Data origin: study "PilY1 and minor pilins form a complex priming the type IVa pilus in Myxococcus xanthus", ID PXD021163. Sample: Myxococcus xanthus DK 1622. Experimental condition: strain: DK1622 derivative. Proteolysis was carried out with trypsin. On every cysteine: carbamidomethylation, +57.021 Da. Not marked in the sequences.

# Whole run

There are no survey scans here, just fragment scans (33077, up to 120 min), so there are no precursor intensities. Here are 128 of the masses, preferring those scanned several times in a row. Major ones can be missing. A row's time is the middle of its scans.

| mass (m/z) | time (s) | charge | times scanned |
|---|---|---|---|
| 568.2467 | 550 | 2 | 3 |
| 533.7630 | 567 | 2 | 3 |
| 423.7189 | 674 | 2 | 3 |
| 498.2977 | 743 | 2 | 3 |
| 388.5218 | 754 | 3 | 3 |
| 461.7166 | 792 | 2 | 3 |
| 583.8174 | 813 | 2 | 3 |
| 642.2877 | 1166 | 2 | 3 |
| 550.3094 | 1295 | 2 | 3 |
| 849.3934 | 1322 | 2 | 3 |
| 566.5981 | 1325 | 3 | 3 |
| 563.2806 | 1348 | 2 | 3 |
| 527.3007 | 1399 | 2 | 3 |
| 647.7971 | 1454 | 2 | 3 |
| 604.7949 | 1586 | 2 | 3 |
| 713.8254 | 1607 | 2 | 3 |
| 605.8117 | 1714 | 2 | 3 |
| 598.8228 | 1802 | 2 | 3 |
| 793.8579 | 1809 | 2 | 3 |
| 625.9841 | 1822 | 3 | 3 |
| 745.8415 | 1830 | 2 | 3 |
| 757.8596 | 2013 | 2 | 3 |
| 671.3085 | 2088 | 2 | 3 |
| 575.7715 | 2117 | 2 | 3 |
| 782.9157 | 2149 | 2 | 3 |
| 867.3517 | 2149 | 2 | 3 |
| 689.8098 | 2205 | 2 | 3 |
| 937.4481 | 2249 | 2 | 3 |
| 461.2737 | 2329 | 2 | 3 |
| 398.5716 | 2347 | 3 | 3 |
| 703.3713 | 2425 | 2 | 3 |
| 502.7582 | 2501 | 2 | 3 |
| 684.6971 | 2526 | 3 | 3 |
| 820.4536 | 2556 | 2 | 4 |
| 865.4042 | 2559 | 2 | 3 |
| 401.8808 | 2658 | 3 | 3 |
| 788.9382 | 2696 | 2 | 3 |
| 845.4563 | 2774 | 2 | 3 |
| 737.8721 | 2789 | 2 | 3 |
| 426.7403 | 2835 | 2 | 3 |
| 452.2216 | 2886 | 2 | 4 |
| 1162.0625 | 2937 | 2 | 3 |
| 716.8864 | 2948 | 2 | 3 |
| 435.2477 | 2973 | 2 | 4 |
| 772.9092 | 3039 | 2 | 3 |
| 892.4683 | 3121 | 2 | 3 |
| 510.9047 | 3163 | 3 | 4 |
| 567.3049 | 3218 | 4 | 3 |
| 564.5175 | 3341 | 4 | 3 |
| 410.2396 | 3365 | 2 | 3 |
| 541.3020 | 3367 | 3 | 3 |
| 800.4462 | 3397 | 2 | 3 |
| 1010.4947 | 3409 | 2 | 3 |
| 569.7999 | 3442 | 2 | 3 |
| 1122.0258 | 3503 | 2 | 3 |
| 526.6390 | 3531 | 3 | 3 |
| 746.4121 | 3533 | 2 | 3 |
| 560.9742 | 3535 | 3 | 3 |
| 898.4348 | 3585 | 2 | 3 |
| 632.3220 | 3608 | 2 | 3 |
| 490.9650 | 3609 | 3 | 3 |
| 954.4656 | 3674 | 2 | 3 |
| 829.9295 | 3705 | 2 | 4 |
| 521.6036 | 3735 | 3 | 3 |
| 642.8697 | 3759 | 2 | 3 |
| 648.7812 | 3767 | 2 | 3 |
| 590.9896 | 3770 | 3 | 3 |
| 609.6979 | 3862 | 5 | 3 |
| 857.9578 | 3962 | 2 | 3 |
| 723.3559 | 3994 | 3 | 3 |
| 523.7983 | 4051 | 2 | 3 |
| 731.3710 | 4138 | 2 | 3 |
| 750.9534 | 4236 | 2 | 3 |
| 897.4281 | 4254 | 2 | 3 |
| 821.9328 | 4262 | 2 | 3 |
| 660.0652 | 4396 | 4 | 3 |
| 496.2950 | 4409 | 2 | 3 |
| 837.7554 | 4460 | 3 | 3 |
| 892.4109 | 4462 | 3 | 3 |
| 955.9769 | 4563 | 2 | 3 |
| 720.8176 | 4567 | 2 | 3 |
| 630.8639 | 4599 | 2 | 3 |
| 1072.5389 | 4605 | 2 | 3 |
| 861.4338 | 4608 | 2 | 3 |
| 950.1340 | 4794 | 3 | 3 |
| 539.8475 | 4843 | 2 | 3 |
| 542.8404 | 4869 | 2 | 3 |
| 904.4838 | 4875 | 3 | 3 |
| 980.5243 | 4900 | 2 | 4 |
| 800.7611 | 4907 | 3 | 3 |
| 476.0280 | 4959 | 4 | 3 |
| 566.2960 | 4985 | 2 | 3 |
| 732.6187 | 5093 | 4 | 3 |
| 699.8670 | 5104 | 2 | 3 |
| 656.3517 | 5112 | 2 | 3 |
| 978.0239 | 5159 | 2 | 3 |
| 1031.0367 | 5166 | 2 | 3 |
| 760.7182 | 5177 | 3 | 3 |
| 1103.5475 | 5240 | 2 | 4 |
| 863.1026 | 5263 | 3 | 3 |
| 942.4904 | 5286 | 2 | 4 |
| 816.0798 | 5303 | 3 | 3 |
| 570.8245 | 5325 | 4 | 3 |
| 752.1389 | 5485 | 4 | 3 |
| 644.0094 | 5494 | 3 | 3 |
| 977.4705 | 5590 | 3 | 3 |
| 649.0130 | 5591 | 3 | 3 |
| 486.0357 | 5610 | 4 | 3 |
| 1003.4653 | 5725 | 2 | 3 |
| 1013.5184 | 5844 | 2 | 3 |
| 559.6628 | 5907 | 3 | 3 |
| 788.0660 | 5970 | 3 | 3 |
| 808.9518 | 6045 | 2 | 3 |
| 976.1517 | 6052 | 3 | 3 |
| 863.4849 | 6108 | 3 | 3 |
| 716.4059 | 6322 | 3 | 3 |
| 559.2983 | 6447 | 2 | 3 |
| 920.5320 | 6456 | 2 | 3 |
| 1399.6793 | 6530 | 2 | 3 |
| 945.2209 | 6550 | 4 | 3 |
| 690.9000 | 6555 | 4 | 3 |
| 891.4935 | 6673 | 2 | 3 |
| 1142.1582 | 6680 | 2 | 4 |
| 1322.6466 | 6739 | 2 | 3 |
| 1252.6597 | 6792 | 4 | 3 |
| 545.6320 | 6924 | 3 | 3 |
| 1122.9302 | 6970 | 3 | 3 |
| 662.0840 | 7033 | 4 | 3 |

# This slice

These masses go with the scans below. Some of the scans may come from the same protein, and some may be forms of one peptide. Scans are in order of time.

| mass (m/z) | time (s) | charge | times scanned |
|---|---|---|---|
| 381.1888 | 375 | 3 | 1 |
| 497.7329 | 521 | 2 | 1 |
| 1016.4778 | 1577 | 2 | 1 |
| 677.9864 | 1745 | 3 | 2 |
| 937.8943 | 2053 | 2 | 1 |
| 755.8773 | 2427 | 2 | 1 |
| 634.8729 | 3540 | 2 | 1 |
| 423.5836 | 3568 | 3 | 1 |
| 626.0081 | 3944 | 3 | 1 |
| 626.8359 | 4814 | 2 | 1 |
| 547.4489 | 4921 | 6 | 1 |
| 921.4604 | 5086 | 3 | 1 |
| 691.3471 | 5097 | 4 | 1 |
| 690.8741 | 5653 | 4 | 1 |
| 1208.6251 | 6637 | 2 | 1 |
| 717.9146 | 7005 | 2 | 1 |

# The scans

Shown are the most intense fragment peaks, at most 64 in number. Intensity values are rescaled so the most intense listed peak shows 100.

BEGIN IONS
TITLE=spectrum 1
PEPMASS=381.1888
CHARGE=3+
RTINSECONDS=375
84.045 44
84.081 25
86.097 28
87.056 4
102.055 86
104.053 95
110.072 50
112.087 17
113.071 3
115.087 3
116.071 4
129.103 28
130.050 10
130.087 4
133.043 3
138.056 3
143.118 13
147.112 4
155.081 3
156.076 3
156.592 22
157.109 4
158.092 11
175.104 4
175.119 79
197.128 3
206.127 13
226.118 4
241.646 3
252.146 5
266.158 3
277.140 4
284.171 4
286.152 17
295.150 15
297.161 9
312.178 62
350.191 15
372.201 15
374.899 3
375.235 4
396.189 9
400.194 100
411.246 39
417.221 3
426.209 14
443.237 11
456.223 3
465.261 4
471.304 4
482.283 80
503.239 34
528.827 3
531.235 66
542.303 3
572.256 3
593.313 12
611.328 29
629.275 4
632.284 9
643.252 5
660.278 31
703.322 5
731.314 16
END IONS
Assignment: RENMEAVHR (0.99)
From: Phosphoenolpyruvate kinase (MXAN_6823, Q1CXD3)
Identified fragments:
- 84.045: E-H2O immonium
- 87.056: N immonium
- 102.055: E immonium
- 104.053: M immonium
- 110.072: H immonium
- 112.087: R-NH3 immonium
- 156.592: y2++
- 157.109: y1-H2O+
- 158.092: y1-NH3+
- 175.119: y1+
- 206.127: y3++
- 241.646: y4++
- 286.152: b2+
- 295.150: y2-NH3+
- 297.161: y5-H2O++
- 312.178: y2+
- 372.201: a3+
- 400.194: b3+
- 411.246: y3+
- 465.261: y4-NH3+
- 482.283: y4+
- 503.239: a4+
- 531.235: b4+
- 593.313: y5-H2O+
- 611.328: y5+
- 632.284: a5+
- 643.252: b5-NH3+
- 660.278: b5+
- 703.322: a6+
- 731.314: b6+

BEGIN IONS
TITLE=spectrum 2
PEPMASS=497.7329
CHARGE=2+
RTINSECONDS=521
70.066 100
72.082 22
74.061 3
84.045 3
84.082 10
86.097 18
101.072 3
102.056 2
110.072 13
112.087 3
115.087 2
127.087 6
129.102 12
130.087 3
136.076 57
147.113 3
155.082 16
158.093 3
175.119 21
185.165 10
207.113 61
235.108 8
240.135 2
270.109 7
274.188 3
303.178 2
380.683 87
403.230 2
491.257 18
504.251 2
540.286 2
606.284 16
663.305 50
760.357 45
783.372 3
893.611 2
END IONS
Assignment: AYPGDSTQR (0.99)
From: Phosphoenolpyruvate kinase (MXAN_6823, Q1CXD3)
Identified fragments:
- 70.066: P immonium
- 74.061: T immonium
- 84.045: Q-NH3 immonium
- 101.072: Q immonium
- 112.087: R-NH3 immonium
- 127.087: int. PG-CO
- 136.076: Y immonium
- 155.082: int. PG
- 158.093: y1-NH3+
- 175.119: y1+
- 207.113: a2+
- 235.108: b2+
- 270.109: int. PGD
- 303.178: y2+
- 380.683: y7++
- 491.257: y4+
- 606.284: y5+
- 663.305: y6+
- 760.357: y7+

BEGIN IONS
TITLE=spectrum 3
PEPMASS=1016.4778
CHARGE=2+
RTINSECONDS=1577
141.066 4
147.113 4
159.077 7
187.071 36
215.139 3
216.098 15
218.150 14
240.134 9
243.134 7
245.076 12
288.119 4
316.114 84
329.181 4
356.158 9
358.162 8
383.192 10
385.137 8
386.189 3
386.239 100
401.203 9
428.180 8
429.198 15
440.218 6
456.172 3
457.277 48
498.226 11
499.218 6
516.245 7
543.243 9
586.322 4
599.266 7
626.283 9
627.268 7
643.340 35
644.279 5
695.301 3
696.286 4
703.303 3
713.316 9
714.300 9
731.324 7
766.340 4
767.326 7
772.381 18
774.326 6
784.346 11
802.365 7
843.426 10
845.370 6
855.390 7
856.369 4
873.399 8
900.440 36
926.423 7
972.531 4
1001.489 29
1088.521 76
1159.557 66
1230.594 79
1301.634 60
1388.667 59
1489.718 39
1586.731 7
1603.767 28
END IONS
Assignment: ADEINTSAAASTGAEGEAPAAK (0.99)
From: Small ribosomal subunit protein uS11 (rpsK, Q1D750)
Identified fragments:
- 147.113: y1+
- 159.077: a2+
- 187.071: b2+
- 215.139: int. EI-CO
- 216.098: int. NT
- 218.150: y2+
- 240.134: int. APA
- 243.134: int. EI
- 245.076: int. DE
- 288.119: a3+
- 316.114: b3+
- 329.181: int. INT
- 358.162: int. DEI
- 386.239: y4+
- 401.203: a4+
- 429.198: b4+
- 457.277: y5+
- 543.243: b5+
- 586.322: y6+
- 626.283: b6-H2O+
- 627.268: b6-NH3+
- 643.340: y7+
- 644.279: b6+
- 713.316: b7-H2O+
- 714.300: b7-NH3+
- 731.324: b7+
- 772.381: y8+
- 784.346: b8-H2O+
- 802.365: b8+
- 843.426: y9+
- 855.390: b9-H2O+
- 856.369: b9-NH3+
- 873.399: b9+
- 900.440: y10+
- 926.423: b10-H2O+
- 1001.489: y11+
- 1088.521: y12+
- 1159.557: y13+
- 1230.594: y14+
- 1301.634: y15+
- 1388.667: y16+
- 1489.718: y17+
- 1586.731: y18-NH3+
- 1603.767: y18+

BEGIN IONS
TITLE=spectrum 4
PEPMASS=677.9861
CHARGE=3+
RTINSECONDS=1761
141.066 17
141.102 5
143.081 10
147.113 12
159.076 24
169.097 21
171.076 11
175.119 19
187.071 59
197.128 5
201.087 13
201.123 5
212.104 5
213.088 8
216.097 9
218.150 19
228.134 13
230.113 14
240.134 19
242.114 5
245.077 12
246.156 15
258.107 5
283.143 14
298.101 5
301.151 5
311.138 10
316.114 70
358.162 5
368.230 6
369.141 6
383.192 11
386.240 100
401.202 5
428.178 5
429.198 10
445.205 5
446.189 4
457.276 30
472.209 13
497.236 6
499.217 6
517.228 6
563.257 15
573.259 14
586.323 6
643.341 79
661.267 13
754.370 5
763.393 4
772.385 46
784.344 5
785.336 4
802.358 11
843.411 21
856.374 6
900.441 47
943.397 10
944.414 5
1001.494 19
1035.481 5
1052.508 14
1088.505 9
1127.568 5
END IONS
Same neutral mass as scan 3, at another charge, but 3 min later. Recurring here: that scan's y2+, y4+, y5+, y6+, y7+, y8+, y10+ and y11+.
Assignment: ADEINTSAAASTGAEGEAPAAK (0.99)
From: Small ribosomal subunit protein uS11 (rpsK, Q1D750)
Identified fragments:
- 141.102: int. AP-CO
- 143.081: int. AA
- 147.113: y1+
- 159.076: a2+
- 169.097: int. AP
- 187.071: b2+
- 201.087: int. AE
- 201.123: y2-NH3+
- 212.104: int. SAA-H2O
- 216.097: int. NT
- 218.150: y2+
- 228.134: int. IN
- 230.113: int. SAA
- 240.134: int. APA
- 245.077: int. DE
- 258.107: int. GAE
- 298.101: b3-H2O+
- 301.151: int. SAAA
- 316.114: b3+
- 358.162: int. DEI
- 368.230: y4-H2O+
- 386.240: y4+
- 401.202: a4+
- 429.198: b4+
- 457.276: y5+
- 586.323: y6+
- 643.341: y7+
- 754.370: y8-H2O+
- 772.385: y8+
- 784.344: b8-H2O+
- 785.336: b8-NH3+
- 802.358: b8+
- 856.374: b9-NH3+
- 900.441: y10+
- 1001.494: y11+

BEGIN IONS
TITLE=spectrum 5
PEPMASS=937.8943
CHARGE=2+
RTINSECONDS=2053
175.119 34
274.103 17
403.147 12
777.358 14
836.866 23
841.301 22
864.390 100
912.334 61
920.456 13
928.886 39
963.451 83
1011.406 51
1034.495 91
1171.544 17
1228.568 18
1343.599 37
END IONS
Assignment: SDAEEDGHAVSAAEEMAR (0.99)
From: Phosphoenolpyruvate kinase (MXAN_6823, Q1CXD3)
Identified fragments:
- 175.119: y1+
- 274.103: b3+
- 403.147: b4+
- 777.358: y7+
- 836.866: y16++
- 841.301: b8+
- 864.390: y8+
- 912.334: b9+
- 928.886: parent-H2O++
- 963.451: y9+
- 1011.406: b10+
- 1034.495: y10+
- 1171.544: y11+
- 1228.568: y12+
- 1343.599: y13+

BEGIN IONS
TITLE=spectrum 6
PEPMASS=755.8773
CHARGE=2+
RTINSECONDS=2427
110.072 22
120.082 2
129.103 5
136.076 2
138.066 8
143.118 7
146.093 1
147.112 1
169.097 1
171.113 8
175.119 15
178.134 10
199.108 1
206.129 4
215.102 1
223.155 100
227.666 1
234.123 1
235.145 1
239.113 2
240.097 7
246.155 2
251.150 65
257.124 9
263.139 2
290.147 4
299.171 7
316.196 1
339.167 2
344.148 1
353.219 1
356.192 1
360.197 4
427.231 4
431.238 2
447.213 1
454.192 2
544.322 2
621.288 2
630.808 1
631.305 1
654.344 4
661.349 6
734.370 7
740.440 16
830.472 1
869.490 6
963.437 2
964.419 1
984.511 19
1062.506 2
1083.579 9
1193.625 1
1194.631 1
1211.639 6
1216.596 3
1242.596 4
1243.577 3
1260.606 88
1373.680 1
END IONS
Assignment: HIPTVNDITTEDR (0.99)
From: HIT domain protein (MXAN_6566, Q1CY35)
Identified fragments:
- 110.072: H immonium
- 175.119: y1+
- 199.108: int. PT
- 223.155: a2+
- 251.150: b2+
- 290.147: y2+
- 431.238: b4-H2O+
- 621.288: y5+
- 630.808: y11++
- 631.305: y11++ 13C
- 734.370: y6+
- 963.437: y8+
- 1062.506: y9+
- 1242.596: y11-H2O+
- 1243.577: y11-NH3+
- 1260.606: y11+
- 1373.680: y12+
Likely also present: AVQQVDEPVLANAR, 2+, precursor 755.41. Ions: b2+ 171.113, y2+ 246.155, b3+ 299.171, y3+ 360.197, b4+ 427.231, y5+ 544.322, y7+ 740.440, y9+ 984.511, y10+ 1083.579, y11+ 1211.639

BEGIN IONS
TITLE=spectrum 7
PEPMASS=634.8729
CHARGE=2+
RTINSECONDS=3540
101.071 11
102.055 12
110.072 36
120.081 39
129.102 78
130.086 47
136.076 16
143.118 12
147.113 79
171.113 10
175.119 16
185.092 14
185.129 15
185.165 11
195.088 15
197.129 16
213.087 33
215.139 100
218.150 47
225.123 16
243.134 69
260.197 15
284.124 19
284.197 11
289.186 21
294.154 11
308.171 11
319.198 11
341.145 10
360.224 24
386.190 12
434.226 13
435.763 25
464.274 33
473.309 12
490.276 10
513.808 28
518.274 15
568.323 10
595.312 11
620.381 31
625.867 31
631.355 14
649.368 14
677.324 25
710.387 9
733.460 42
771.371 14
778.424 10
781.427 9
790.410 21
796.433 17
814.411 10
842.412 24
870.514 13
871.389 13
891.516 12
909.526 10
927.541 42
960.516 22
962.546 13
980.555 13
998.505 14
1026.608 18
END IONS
Assignment: ELVGHLFIAAAK (0.99)
From: HIT domain protein (MXAN_6566, Q1CY35)
Identified fragments:
- 102.055: a1+
- 110.072: H immonium
- 120.081: F immonium
- 129.102: y1-H2O+
- 130.086: y1-NH3+
- 147.113: y1+
- 185.129: int. IA
- 195.088: int. GH
- 215.139: a2+
- 218.150: y2+
- 225.123: b2-H2O+
- 243.134: b2+
- 289.186: y3+
- 294.154: int. VGH
- 308.171: int. GHL
- 360.224: y4+
- 435.763: y8++
- 464.274: y9++
- 473.309: y5+
- 513.808: y10++
- 518.274: b5-H2O+
- 620.381: y6+
- 625.867: parent-H2O++
- 631.355: b6-H2O+
- 649.368: b6+
- 733.460: y7+
- 778.424: b7-H2O+
- 796.433: b7+
- 870.514: y8+
- 891.516: b8-H2O+
- 909.526: b8+
- 927.541: y9+
- 962.546: b9-H2O+
- 980.555: b9+
- 1026.608: y10+

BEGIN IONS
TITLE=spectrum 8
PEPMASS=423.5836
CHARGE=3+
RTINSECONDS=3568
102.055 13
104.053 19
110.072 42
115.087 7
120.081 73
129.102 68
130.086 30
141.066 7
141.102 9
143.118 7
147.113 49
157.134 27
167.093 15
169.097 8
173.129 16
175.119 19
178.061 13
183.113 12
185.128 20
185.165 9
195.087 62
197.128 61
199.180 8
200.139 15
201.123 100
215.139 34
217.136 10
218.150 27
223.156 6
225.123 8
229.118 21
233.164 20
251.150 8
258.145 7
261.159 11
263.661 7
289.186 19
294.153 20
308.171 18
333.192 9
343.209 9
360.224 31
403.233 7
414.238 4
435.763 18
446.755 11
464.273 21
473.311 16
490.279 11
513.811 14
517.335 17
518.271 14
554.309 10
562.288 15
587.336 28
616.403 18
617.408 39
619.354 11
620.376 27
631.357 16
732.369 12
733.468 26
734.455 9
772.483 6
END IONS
Same neutral mass as scan 7, at another charge and at about the same time. The peaks in common include that scan's y3+, y4+, y5+, y6+, y7+, y8++, y9++ and y10++.
Assignment: ELVGHLFIAAAK (0.99)
From: HIT domain protein (MXAN_6566, Q1CY35)
Identified fragments:
- 102.055: a1+
- 110.072: H immonium
- 120.081: F immonium
- 129.102: y1-H2O+
- 130.086: y1-NH3+
- 147.113: y1+
- 157.134: int. IA-CO
- 167.093: int. GH-CO
- 185.128: int. IA
- 195.087: int. GH
- 200.139: y2-H2O+
- 201.123: y2-NH3+
- 215.139: a2+
- 218.150: y2+
- 223.156: int. HL-CO
- 225.123: b2-H2O+
- 233.164: int. LF-CO
- 251.150: int. HL
- 261.159: int. LF
- 289.186: y3+
- 308.171: int. GHL
- 360.224: y4+
- 403.233: int. FIAA
- 435.763: y8++
- 464.273: y9++
- 473.311: y5+
- 513.811: y10++
- 518.271: b5-H2O+
- 620.376: y6+
- 631.357: b6-H2O+
- 733.468: y7+

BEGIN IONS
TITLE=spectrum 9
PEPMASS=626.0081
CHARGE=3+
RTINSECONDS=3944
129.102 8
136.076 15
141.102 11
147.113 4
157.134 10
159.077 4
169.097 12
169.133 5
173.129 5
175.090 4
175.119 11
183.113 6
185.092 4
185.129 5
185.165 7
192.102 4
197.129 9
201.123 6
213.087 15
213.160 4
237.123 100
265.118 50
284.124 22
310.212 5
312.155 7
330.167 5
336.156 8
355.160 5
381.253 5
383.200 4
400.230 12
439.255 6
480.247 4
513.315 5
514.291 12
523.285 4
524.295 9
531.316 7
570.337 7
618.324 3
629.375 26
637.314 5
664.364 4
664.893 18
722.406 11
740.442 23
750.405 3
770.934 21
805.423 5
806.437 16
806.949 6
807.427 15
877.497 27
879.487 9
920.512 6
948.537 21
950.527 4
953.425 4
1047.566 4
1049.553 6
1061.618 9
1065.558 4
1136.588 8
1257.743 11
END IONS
Assignment: TYAPDAPVLAHGLGLPQR (0.99)
From: Phosphoenolpyruvate kinase (MXAN_6823, Q1CXD3)
Identified fragments:
- 136.076: Y immonium
- 141.102: int. AP-CO
- 157.134: int. LA-CO
- 169.097: int. AP
- 169.133: int. PV-CO
- 175.119: y1+
- 185.092: int. PD-CO
- 185.129: int. LA
- 185.165: int. VL-CO
- 197.129: int. PV
- 213.087: int. PD
- 213.160: int. VL
- 237.123: a2+
- 265.118: b2+
- 284.124: int. APD
- 310.212: int. PVL
- 336.156: b3+
- 355.160: int. APDA
- 381.253: int. APVL
- 383.200: y3-NH3+
- 400.230: y3+
- 439.255: y8++
- 480.247: int. PDAPV
- 513.315: y4+
- 514.291: y15+++
- 531.316: y10++
- 570.337: y5+
- 629.375: y12++
- 664.893: y13++
- 722.406: y14++
- 740.442: y7+
- 770.934: y15++
- 877.497: y8+
- 948.537: y9+
- 1061.618: y10+
- 1257.743: y12+

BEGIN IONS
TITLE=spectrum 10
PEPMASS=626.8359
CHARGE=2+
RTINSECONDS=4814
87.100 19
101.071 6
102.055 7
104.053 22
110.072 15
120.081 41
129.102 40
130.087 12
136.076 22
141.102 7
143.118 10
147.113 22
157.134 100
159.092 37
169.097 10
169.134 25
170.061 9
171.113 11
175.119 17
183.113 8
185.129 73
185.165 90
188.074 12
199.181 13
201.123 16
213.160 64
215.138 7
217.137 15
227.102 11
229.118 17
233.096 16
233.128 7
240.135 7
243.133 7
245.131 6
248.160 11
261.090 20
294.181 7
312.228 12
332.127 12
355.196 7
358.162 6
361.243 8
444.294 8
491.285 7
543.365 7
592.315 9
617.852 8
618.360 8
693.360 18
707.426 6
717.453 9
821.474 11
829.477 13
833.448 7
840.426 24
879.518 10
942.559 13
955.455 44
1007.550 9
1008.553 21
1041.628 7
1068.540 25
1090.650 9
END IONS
Assignment: ALLDFTCALTK (0.99)
From: Glycogen debranching enzyme GlgX (glgX, Q1DC37)
Identified fragments:
- 120.081: F immonium
- 129.102: y1-H2O+
- 130.087: y1-NH3+
- 147.113: y1+
- 157.134: a2+
- 185.129: b2+
- 248.160: y2+
- 361.243: y3+
- 592.315: y5+
- 693.360: y6+
- 840.426: y7+
- 955.455: y8+
- 1068.540: y9+
Likely also present: VLVLAQALVEAK, 2+, precursor 627.39. Ions: b2+ 213.160, b3+ 312.228, y8+ 829.477, y9+ 942.559, y10+ 1041.628

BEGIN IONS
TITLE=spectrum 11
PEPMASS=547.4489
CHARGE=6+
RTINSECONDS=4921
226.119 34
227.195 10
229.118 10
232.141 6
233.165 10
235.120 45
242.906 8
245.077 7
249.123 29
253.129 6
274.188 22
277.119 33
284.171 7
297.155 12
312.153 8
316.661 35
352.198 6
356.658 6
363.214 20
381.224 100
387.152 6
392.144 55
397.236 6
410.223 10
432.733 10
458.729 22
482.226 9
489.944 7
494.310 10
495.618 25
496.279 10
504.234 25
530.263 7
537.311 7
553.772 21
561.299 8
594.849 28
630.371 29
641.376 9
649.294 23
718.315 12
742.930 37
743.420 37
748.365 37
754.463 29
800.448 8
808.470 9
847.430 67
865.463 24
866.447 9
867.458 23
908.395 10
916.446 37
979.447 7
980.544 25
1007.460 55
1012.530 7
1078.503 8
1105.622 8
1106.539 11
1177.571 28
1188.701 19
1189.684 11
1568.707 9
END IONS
Assignment: VVYRDDVCVAFEDINPQAPTHVLFIPHK (0.99)
From: HIT domain protein (MXAN_6566, Q1CY35)
Identified fragments:
- 226.119: int. PQ
- 229.118: int. DI
- 235.120: int. PH
- 245.077: int. ED
- 249.123: int. FE-CO
- 277.119: int. FE
- 284.171: y2+
- 297.155: int. PQA
- 363.214: y3-H2O+
- 381.224: y3+
- 392.144: int. FED
- 494.310: y4+
- 495.618: y13+++
- 504.234: b8++
- 537.311: y9-H2O++
- 553.772: b9++
- 594.849: y10++
- 630.371: y11++
- 641.376: y5+
- 742.930: y13++
- 748.365: b6+
- 754.463: y6+
- 847.430: b7+
- 1007.460: b8+
- 1106.539: b9+
- 1177.571: b10+
- 1188.701: y10+
- 1568.707: b13+

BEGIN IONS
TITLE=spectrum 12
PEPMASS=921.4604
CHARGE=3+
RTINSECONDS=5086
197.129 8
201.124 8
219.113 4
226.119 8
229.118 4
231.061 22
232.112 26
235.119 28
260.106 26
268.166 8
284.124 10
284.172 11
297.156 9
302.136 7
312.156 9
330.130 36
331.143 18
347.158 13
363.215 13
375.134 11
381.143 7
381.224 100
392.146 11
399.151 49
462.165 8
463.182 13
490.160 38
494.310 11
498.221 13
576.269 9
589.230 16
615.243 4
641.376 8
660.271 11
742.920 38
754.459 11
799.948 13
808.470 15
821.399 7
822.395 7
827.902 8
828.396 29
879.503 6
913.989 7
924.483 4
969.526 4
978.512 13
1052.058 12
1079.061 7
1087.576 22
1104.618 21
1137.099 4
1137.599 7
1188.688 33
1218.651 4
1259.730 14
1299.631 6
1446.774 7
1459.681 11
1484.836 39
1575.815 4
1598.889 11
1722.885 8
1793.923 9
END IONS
Relative to scan 11, this peptide measures about 517.29 Da lighter. Recurring here: that scan's y2+, y3+, y4+, y5+, y6+, y10+ and y13++. Moved by the same mass: that scan's b7+ to 330.130 (b3+ here), b8+ to 490.160 (b4+ here), b10+ to 660.271 (b6+ here).
Assignment: DDVCVAFEDINPQAPTHVLFIPHK (0.99)
From: HIT domain protein (MXAN_6566, Q1CY35)
Identified fragments:
- 201.124: int. DI-CO
- 219.113: int. AF
- 226.119: int. PQ
- 229.118: int. DI
- 231.061: b2+
- 232.112: int. VC-CO
- 235.119: int. PH
- 260.106: int. VC
- 284.172: y2+
- 297.156: int. PQA
- 302.136: a3+
- 330.130: b3+
- 331.143: int. CVA
- 363.215: y3-H2O+
- 375.134: int. DVC
- 381.224: y3+
- 392.146: int. FED
- 462.165: a4+
- 463.182: int. AFED
- 490.160: b4+
- 494.310: y4+
- 589.230: b5+
- 641.376: y5+
- 660.271: b6+
- 742.920: y13++
- 754.459: y6+
- 799.948: y14++
- 913.989: y16++
- 969.526: y17-H2O++
- 978.512: y17++
- 1052.058: y18++
- 1079.061: y19-NH3++
- 1087.576: y19++
- 1137.099: y20++
- 1137.599: y20++ 13C
- 1188.688: y10+
- 1259.730: y11+
- 1299.631: b23-H2O++
- 1484.836: y13+
- 1598.889: y14+

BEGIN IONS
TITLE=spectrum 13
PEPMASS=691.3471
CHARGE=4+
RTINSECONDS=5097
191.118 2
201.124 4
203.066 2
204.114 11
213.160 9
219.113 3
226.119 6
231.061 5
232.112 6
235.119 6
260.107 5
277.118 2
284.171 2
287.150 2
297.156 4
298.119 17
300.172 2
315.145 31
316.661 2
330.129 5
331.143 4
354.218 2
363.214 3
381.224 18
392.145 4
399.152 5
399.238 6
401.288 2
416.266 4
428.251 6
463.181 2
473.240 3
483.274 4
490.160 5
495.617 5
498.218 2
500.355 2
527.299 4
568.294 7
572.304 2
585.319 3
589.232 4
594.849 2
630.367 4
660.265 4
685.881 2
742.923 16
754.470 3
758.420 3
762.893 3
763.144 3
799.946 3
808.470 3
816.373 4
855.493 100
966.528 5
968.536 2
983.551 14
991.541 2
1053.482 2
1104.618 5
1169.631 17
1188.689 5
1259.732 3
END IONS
The same neutral mass as scan 12, at another charge and at about the same time. The peaks in common include scan 12's b6+, y2+, y3+, y6+, y10+, y11+, y13++ and y14++.
Assignment: DDVCVAFEDINPQAPTHVLFIPHK (0.99)
From: HIT domain protein (MXAN_6566, Q1CY35)
Identified fragments:
- 191.118: y3++
- 203.066: a2+
- 231.061: b2+
- 284.171: y2+
- 297.156: int. PQA
- 330.129: b3+
- 331.143: int. CVA
- 363.214: y3-H2O+
- 381.224: y3+
- 392.145: int. FED
- 463.181: int. AFED
- 490.160: b4+
- 495.617: y13+++
- 589.232: b5+
- 594.849: y10++
- 630.367: y11++
- 660.265: b6+
- 685.881: y12-NH3++
- 742.923: y13++
- 754.470: y6+
- 799.946: y14++
- 1188.689: y10+
- 1259.732: y11+

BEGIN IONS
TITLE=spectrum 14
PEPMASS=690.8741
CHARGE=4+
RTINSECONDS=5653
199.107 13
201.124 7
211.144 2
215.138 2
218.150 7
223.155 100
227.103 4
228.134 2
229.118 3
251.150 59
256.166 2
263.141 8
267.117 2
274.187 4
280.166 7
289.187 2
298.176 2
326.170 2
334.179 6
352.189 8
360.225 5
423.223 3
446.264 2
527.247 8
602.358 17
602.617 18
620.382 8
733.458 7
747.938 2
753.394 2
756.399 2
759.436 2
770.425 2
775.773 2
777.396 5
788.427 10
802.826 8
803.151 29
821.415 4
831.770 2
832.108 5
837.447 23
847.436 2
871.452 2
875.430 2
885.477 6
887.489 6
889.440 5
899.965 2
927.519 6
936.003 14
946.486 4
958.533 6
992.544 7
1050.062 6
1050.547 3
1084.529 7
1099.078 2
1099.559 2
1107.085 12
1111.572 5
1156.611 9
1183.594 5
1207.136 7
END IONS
Relative to scan 7, this peptide measures about 1491.74 Da heavier. Shared peaks include that scan's y2+, y3+, y4+, y6+ and y7+.
Assignment: HIPTVNDITTEDRELVGHLFIAAAK (0.99)
From: HIT domain protein (MXAN_6566, Q1CY35)
Identified fragments:
- 199.107: int. PT
- 201.124: y2-NH3+
- 211.144: int. IP
- 215.138: int. IT
- 218.150: y2+
- 223.155: a2+
- 229.118: int. DI
- 251.150: b2+
- 256.166: int. IAA
- 280.166: int. PTV-H2O
- 289.187: y3+
- 298.176: int. PTV
- 360.225: y4+
- 527.247: int. PTVND
- 620.382: y6+
- 733.458: y7+
- 770.425: y14++
- 777.396: b7+
- 837.447: y23+++
- 885.477: y16++
- 936.003: y17++
- 992.544: y18++
- 1050.062: y19++
- 1107.085: y20++
- 1156.611: y21++
- 1207.136: y22++

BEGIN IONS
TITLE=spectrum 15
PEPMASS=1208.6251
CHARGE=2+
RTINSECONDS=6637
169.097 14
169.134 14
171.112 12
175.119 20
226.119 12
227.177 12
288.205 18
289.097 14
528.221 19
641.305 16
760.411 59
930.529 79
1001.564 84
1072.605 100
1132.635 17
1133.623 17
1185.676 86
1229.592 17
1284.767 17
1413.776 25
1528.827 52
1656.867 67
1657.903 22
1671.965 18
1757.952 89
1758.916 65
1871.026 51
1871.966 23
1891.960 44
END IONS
Assignment: GLSCGALTQDEVLAAGLTLEELR (0.99)
From: Phosphoenolpyruvate kinase (MXAN_6823, Q1CXD3)
Identified fragments:
- 171.112: b2+
- 175.119: y1+
- 288.205: y2+
- 289.097: int. CGA
- 528.221: b6-H2O+
- 641.305: b7-H2O+
- 760.411: y6+
- 930.529: y8+
- 1001.564: y9+
- 1072.605: y10+
- 1185.676: y11+
- 1284.767: y12+
- 1413.776: y13+
- 1528.827: y14+
- 1656.867: y15+
- 1757.952: y16+
- 1871.026: y17+

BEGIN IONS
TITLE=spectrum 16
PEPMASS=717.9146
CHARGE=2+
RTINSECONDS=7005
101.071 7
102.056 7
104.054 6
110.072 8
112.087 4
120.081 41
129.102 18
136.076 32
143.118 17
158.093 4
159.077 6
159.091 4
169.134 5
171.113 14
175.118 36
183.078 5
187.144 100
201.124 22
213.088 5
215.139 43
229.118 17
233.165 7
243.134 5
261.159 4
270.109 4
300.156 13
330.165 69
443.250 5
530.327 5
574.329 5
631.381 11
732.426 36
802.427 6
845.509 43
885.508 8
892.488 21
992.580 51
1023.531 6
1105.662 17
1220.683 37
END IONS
Assignment: TLDLFLTTLLER (0.99)
From: Phosphoenolpyruvate kinase (MXAN_6823, Q1CXD3)
Identified fragments:
- 102.056: E immonium
- 112.087: R-NH3 immonium
- 120.081: F immonium
- 158.093: y1-NH3+
- 175.118: y1+
- 187.144: a2+
- 201.124: int. LD-CO
- 215.139: b2+
- 229.118: int. LD
- 233.165: int. LF-CO
- 243.134: int. LE
- 261.159: int. LF
- 330.165: b3+
- 443.250: b4+
- 530.327: y4+
- 631.381: y5+
- 732.426: y6+
- 845.509: y7+
- 992.580: y8+
- 1105.662: y9+
- 1220.683: y10+

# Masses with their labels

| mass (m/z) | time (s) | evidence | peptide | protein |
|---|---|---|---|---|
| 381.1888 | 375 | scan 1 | RENMEAVHR | Phosphoenolpyruvate kinase (Q1CXD3) |
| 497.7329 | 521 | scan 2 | AYPGDSTQR | Phosphoenolpyruvate kinase (Q1CXD3) |
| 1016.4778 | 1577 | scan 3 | ADEINTSAAASTGAEGEAPAAK | rpsK |
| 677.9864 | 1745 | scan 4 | ADEINTSAAASTGAEGEAPAAK | rpsK |
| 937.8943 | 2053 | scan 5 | SDAEEDGHAVSAAEEMAR | Phosphoenolpyruvate kinase (Q1CXD3) |
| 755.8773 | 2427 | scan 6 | HIPTVNDITTEDR | HIT domain protein (Q1CY35) |
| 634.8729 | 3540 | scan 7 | ELVGHLFIAAAK | HIT domain protein (Q1CY35) |
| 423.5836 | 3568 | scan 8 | ELVGHLFIAAAK | HIT domain protein (Q1CY35) |
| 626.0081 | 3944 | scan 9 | TYAPDAPVLAHGLGLPQR | Phosphoenolpyruvate kinase (Q1CXD3) |
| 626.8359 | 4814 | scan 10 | ALLDFTCALTK | glgX |
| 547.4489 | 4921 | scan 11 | VVYRDDVCVAFEDINPQAPTHVLFIPHK | HIT domain protein (Q1CY35) |
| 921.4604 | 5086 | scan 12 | DDVCVAFEDINPQAPTHVLFIPHK | HIT domain protein (Q1CY35) |
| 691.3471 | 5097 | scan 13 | DDVCVAFEDINPQAPTHVLFIPHK | HIT domain protein (Q1CY35) |
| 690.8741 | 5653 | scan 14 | HIPTVNDITTEDRELVGHLFIAAAK | HIT domain protein (Q1CY35) |
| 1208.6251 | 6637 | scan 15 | GLSCGALTQDEVLAAGLTLEELR | Phosphoenolpyruvate kinase (Q1CXD3) |
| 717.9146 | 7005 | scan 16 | TLDLFLTTLLER | Phosphoenolpyruvate kinase (Q1CXD3) |

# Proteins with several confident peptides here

- Scans 1, 2, 5, 9, 15 and 16: 6 peptides of Phosphoenolpyruvate kinase (MXAN_6823, Q1CXD3). These scans cover residues 33-41, 72-89, 124-141, 170-181, 329-337 and 420-442 of its 460 residues.
- Scans 6, 7, 8, 11, 12, 13 and 14: 5 peptides of HIT domain protein (MXAN_6566, Q1CY35). These scans cover residues 18-70 of its 116 residues.